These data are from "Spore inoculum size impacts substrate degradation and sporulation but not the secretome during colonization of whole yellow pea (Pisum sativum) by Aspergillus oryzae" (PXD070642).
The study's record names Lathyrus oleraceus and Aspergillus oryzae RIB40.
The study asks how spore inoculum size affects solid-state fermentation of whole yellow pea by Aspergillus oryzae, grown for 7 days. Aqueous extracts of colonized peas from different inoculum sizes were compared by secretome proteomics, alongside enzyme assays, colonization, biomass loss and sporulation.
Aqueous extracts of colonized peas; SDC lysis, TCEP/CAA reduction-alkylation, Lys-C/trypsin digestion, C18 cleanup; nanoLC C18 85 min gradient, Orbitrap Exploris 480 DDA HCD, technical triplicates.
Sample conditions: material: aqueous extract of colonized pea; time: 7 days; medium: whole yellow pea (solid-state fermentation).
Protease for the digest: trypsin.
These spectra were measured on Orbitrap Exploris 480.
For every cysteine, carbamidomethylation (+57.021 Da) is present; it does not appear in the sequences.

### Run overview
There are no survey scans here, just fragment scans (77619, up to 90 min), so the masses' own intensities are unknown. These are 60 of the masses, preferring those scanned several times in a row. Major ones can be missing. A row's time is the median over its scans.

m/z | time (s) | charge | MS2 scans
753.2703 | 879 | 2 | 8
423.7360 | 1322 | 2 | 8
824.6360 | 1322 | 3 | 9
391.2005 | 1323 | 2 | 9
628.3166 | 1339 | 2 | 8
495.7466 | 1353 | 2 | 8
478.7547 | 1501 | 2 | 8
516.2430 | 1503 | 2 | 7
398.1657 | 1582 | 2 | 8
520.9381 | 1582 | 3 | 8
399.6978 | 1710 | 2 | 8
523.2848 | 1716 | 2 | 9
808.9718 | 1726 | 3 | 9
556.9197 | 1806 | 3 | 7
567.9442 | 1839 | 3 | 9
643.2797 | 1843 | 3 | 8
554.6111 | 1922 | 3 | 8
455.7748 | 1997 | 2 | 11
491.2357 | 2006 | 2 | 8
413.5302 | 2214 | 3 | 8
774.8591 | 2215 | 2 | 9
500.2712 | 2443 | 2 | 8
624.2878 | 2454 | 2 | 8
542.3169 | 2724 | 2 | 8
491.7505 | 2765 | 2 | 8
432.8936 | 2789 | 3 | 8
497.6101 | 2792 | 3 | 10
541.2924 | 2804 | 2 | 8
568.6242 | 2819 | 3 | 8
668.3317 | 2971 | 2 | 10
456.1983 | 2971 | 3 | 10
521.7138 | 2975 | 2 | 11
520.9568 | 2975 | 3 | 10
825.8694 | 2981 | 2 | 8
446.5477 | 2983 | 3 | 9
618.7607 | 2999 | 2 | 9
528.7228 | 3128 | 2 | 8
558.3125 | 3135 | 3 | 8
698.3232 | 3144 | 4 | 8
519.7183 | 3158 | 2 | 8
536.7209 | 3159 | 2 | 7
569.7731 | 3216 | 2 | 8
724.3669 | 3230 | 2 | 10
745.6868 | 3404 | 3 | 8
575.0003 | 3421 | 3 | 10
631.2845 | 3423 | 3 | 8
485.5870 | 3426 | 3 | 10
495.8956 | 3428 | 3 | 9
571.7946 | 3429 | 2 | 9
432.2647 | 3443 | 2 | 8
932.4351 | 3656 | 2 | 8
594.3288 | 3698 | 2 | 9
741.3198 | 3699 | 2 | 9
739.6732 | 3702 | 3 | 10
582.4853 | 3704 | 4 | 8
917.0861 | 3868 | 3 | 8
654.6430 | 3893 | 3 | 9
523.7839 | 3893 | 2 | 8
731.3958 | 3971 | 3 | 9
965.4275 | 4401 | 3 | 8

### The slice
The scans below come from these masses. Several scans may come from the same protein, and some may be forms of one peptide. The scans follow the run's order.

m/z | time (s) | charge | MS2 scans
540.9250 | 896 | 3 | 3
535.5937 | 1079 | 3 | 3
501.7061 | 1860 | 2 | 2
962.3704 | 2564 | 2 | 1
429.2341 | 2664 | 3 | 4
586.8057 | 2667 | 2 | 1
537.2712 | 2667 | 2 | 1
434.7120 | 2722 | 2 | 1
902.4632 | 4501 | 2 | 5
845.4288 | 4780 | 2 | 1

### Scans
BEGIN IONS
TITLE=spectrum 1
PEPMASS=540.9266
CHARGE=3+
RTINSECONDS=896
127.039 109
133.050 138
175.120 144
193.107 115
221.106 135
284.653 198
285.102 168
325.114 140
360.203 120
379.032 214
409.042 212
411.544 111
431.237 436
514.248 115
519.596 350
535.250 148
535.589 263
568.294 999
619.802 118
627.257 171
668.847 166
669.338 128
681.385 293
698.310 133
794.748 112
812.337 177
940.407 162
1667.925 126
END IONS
Peptide: HM[+15.9949]VENANQIHAANR - firm
From: DNA, SC012 (AO090012000046, Q2UDS8)
Identified fragments: 175.12 (y1), 221.11 (b2-64), 284.65 (y5^2), 285.10 (b2), 360.20 (y3), 431.24 (y4), 519.60 (p-64^3), 535.25 (p-17^3), 535.59 (p-17^3+i), 568.29 (y5), 627.26 (b5), 668.85 (y12^2), 681.39 (y6), 698.31 (b6), 812.34 (b7), 940.41 (b8)

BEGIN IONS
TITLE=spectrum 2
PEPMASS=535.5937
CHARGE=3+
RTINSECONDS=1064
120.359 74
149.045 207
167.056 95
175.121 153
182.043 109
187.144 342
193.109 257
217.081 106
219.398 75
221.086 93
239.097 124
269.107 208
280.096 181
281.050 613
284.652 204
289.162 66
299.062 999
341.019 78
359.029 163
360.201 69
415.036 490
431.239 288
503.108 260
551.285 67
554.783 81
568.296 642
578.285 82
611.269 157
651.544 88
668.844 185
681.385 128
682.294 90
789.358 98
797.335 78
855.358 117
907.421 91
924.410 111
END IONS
Relative to scan 1, the neutral mass is about 16.00 Da lighter. Recurring here: scan 1's y1, y3, y4, y5, y5^2, y6 and y12^2. Moved by the same mass: that scan's b2 to 269.11, b5 to 611.27, b6 to 682.29, b8 to 924.41.
Peptide: HMVENANQIHAANR - firm
From: DNA, SC012 (AO090012000046, Q2UDS8)
Identified fragments: 175.12 (y1), 269.11 (b2), 284.65 (y5^2), 289.16 (y2), 360.20 (y3), 431.24 (y4), 554.78 (y10^2), 568.30 (y5), 611.27 (b5), 668.84 (y12^2), 681.39 (y6), 682.29 (b6), 924.41 (b8)

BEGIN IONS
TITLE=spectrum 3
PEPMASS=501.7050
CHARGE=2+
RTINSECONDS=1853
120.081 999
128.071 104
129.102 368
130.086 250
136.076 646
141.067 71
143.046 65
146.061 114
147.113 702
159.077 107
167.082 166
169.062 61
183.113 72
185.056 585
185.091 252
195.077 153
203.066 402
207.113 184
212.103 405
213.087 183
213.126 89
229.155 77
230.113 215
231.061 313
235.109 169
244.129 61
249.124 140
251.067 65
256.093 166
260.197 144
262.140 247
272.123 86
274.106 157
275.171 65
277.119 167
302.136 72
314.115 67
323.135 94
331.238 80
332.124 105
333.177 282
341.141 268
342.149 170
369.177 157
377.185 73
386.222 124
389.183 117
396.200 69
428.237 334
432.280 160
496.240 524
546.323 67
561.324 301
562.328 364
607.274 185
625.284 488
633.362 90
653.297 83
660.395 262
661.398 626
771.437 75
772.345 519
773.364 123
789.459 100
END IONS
Peptide: DDFEYADK - firm
From: DNA, SC012 (AO090012000046, Q2UDS8)
Identified fragments: 120.08 (immonium F), 129.10 (y1-18), 130.09 (y1-17), 136.08 (immonium Y), 147.11 (y1), 203.07 (a2), 207.11 (int. YA-28), 231.06 (b2), 235.11 (int. YA), 244.13 (y2-18), 249.12 (int. FE-28), 262.14 (y2), 277.12 (int. FE), 333.18 (y3), 496.24 (y4), 607.27 (y5-18), 625.28 (y5), 772.35 (y6)

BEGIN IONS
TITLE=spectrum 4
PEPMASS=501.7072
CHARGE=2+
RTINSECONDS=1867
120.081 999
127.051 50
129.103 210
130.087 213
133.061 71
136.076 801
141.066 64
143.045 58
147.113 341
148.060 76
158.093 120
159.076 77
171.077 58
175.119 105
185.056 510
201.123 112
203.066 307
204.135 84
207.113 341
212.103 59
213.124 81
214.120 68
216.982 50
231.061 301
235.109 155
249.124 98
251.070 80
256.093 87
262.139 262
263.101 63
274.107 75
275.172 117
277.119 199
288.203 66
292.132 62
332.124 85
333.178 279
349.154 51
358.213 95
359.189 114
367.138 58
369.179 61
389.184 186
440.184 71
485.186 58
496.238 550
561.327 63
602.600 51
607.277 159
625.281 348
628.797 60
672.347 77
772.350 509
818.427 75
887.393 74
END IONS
Same precursor as scan 3 and at about the same time. Recurring here: that scan's b2, y1, y2, y3, y4, y5 and y6.
Peptide: DDFEYADK - firm
From: DNA, SC012 (AO090012000046, Q2UDS8)
Identified fragments: 120.08 (immonium F), 129.10 (y1-18), 130.09 (y1-17), 136.08 (immonium Y), 147.11 (y1), 203.07 (a2), 207.11 (int. YA-28), 231.06 (b2), 235.11 (int. YA), 249.12 (int. FE-28), 262.14 (y2), 263.10 (int. DF), 277.12 (int. FE), 333.18 (y3), 440.18 (int. FEY), 496.24 (y4), 607.28 (y5-18), 625.28 (y5), 772.35 (y6)

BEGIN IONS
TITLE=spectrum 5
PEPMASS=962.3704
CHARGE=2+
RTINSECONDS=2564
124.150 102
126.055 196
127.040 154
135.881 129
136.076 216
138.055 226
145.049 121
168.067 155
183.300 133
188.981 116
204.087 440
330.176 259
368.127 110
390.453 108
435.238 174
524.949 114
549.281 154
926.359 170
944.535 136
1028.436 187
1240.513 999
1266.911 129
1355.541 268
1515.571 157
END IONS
Peptide: YSGTCDPDGCDFNPYR - good
From: Glucanase (AO090001000348, Q2UNI8)
Identified fragments: 136.08 (immonium Y), 435.24 (y3), 549.28 (y4), 1028.44 (y8), 1240.51 (y10), 1355.54 (y11), 1515.57 (y12)

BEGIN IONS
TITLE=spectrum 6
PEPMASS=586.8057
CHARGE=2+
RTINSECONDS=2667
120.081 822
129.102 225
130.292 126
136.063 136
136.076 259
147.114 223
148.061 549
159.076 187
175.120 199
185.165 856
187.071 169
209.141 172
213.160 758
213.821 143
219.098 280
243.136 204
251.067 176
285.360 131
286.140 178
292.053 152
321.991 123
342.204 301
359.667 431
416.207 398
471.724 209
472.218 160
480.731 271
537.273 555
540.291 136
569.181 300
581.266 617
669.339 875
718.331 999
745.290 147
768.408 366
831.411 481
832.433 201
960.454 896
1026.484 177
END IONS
Peptide: VLELHNYER - firm
From: DNA, SC012 (AO090012000046, Q2UDS8)
Identified fragments: 136.08 (immonium Y), 175.12 (y1), 185.17 (a2), 213.16 (b2), 243.14 (int. LE), 342.20 (b3), 359.67 (y5^2), 416.21 (y6^2), 471.72 (y7-18^2), 472.22 (y7-17^2), 480.73 (y7^2), 537.27 (y8^2), 581.27 (y4), 718.33 (y5), 831.41 (y6), 960.45 (y7)

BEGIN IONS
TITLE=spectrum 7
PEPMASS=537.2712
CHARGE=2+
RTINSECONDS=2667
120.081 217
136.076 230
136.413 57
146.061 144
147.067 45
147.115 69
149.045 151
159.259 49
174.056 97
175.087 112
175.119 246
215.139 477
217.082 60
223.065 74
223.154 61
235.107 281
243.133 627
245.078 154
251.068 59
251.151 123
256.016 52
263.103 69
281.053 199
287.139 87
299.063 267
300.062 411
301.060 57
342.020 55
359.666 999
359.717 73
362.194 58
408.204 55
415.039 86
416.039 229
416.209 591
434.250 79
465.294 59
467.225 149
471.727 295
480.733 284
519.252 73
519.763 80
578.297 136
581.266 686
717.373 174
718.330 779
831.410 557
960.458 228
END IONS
Relative to scan 6, this peptide measures about 99.07 Da lighter. Shared peaks include that scan's y1, y4, y5, y5^2, y6, y6^2, y7 and y7^2. Shifted by that mass: scan 6's b3 to 243.13 (b2 here).
Peptide: LELHNYER - firm
From: DNA, SC012 (AO090012000046, Q2UDS8)
Identified fragments: 136.08 (immonium Y), 175.12 (y1), 215.14 (a2), 223.15 (int. LH-28), 243.13 (b2), 251.15 (int. LH), 287.14 (y2-17), 359.67 (y5^2), 416.21 (y6^2), 467.23 (y3), 471.73 (y7-18^2), 480.73 (y7^2), 581.27 (y4), 718.33 (y5), 831.41 (y6), 960.46 (y7)

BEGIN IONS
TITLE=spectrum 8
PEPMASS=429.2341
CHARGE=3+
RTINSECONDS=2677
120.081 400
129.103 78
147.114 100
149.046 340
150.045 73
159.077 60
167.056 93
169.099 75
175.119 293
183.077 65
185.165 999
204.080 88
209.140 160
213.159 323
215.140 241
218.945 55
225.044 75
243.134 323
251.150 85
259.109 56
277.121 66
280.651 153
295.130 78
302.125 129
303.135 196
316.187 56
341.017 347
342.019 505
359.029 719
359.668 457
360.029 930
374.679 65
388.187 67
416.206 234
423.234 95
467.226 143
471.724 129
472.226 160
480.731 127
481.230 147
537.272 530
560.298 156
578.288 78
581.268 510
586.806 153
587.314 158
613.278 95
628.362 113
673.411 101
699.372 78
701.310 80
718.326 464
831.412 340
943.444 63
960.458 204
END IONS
Against scan 6, this peptide measures about 113.08 Da heavier. Recurring here: scan 6's y4, y5, y5^2, y6, y6^2, y7, y7^2 and y8^2.
Peptide: IVLELHNYER - firm
From: DNA, SC012 (AO090012000046, Q2UDS8)
Identified fragments: 175.12 (y1), 185.17 (a2), 213.16 (b2), 215.14 (int. LE-28), 243.13 (int. LE), 251.15 (int. LH), 359.67 (y5^2), 416.21 (y6^2), 423.23 (p-18^3), 467.23 (y3), 471.72 (y7-18^2), 480.73 (y7^2), 481.23 (y7^2+i), 537.27 (y8^2), 578.29 (y9-17^2), 581.27 (y4), 586.81 (y9^2), 718.33 (y5), 831.41 (y6), 960.46 (y7)

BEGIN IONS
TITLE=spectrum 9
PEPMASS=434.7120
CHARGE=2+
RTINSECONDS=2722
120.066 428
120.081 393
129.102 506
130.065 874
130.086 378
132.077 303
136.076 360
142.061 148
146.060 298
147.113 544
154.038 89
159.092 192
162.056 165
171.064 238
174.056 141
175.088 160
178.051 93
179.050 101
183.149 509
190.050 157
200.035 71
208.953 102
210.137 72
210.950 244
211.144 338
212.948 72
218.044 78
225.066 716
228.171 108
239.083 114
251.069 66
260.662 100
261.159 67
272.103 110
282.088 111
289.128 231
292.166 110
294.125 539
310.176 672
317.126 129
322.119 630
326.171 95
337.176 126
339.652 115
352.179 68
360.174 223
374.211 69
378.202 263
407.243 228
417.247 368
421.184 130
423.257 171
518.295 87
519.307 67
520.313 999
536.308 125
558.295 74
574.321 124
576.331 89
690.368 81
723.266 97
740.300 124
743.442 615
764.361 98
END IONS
Peptide: no peptide assigned

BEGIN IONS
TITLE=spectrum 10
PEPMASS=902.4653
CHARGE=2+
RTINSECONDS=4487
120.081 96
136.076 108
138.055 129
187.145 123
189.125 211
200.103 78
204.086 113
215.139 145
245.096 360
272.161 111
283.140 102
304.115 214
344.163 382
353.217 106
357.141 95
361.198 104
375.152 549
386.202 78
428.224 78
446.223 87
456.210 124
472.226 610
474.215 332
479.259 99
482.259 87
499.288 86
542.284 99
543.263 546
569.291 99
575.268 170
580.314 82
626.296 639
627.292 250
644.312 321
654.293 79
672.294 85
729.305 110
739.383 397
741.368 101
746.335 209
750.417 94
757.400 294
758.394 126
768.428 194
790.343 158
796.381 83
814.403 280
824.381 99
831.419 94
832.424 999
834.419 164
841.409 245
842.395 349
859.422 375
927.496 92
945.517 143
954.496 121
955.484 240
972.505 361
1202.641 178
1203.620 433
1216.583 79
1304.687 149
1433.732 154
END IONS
Peptide: STDAVTNGLIPM[+15.9949]VQATLG - firm
From: DNA, SC012 (AO090012000046, Q2UDS8)
Identified fragments: 187.15 (int. TL-28), 189.13 (y2), 200.10 (int. QA), 215.14 (int. TL), 245.10 (int. PM[+15.9949]), 272.16 (y3-18), 304.12 (b3), 344.16 (int. PM[+15.9949]V), 357.14 (b4-18), 375.15 (b4), 446.22 (a5), 456.21 (b5-18), 472.23 (int. PM[+15.9949]VQ), 474.22 (b5), 543.26 (int. PM[+15.9949]VQA), 575.27 (b6), 644.31 (int. PM[+15.9949]VQAT), 672.29 (b7-17), 729.31 (b8-17), 746.34 (b8), 768.43 (y8-64), 814.40 (y8-18), 831.42 (a9), 832.42 (y8), 841.41 (b9-18), 842.40 (b9-17), 859.42 (b9), 927.50 (y9-18), 945.52 (y9), 954.50 (b10-18), 955.48 (b10-17), 972.51 (b10), 1216.58 (b12)

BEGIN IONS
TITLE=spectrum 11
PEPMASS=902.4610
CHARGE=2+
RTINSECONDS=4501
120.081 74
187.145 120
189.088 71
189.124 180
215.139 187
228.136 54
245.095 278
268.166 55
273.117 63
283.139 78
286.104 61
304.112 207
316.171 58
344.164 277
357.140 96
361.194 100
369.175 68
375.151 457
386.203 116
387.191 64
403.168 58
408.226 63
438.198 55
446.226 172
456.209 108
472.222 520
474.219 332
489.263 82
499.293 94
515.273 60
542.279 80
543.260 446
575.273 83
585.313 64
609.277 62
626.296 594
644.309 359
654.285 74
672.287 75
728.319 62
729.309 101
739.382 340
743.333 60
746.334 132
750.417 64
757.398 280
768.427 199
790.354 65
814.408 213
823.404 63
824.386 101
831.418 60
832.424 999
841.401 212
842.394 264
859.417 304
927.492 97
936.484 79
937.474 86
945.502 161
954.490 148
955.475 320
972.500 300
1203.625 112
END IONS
The same precursor as scan 10 and at about the same time. Recurring here: scan 10's b5, b6, b8, b9, b10, y2, y8 and y9.
Peptide: STDAVTNGLIPM[+15.9949]VQATLG - firm
From: DNA, SC012 (AO090012000046, Q2UDS8)
Identified fragments: 187.15 (int. TL-28), 189.09 (b2), 189.12 (y2), 215.14 (int. TL), 228.14 (int. VQ), 245.10 (int. PM[+15.9949]), 286.10 (b3-18), 304.11 (b3), 344.16 (int. PM[+15.9949]V), 357.14 (b4-18), 375.15 (b4), 386.20 (int. AVTN), 446.23 (a5), 456.21 (b5-18), 472.22 (int. PM[+15.9949]VQ), 474.22 (b5), 489.26 (y5), 543.26 (int. PM[+15.9949]VQA), 575.27 (b6), 644.31 (int. PM[+15.9949]VQAT), 672.29 (b7-17), 728.32 (b8-18), 729.31 (b8-17), 746.33 (b8), 768.43 (y8-64), 814.41 (y8-18), 831.42 (a9), 832.42 (y8), 841.40 (b9-18), 842.39 (b9-17), 859.42 (b9), 927.49 (y9-18), 945.50 (y9), 954.49 (b10-18), 955.48 (b10-17), 972.50 (b10)

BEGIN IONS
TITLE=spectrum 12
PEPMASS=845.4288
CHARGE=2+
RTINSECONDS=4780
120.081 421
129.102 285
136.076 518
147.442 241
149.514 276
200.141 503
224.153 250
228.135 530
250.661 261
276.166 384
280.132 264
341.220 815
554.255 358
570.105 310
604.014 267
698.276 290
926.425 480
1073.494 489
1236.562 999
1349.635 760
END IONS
Peptide: NLLIYFSGLDYDTR - firm
From: DNA, SC012 (AO090012000046, Q2UDS8)
Identified fragments: 120.08 (immonium F), 136.08 (immonium Y), 200.14 (a2), 228.14 (b2), 276.17 (y2), 341.22 (b3), 554.26 (y4), 926.43 (y8), 1073.49 (y9), 1236.56 (y10), 1349.64 (y11)

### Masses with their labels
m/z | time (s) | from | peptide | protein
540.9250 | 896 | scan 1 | HM[+15.9949]VENANQIHAANR | DNA, SC012 (Q2UDS8)
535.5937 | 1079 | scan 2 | HMVENANQIHAANR | DNA, SC012 (Q2UDS8)
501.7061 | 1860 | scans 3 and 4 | DDFEYADK | DNA, SC012 (Q2UDS8)
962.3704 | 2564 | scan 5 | YSGTCDPDGCDFNPYR | Glucanase (Q2UNI8)
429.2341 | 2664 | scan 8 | IVLELHNYER | DNA, SC012 (Q2UDS8)
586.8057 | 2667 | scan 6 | VLELHNYER | DNA, SC012 (Q2UDS8)
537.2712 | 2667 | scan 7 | LELHNYER | DNA, SC012 (Q2UDS8)
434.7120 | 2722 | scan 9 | not assigned | -
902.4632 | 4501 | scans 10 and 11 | STDAVTNGLIPM[+15.9949]VQATLG | DNA, SC012 (Q2UDS8)
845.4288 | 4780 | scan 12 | NLLIYFSGLDYDTR | DNA, SC012 (Q2UDS8)

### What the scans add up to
- Scans 1, 2, 3, 4, 6, 7, 8, 10, 11 and 12: 7 peptides of DNA, SC012 (AO090012000046, Q2UDS8). These scans cover residues 250-277, 296-313 and 413-430 of its 430 residues.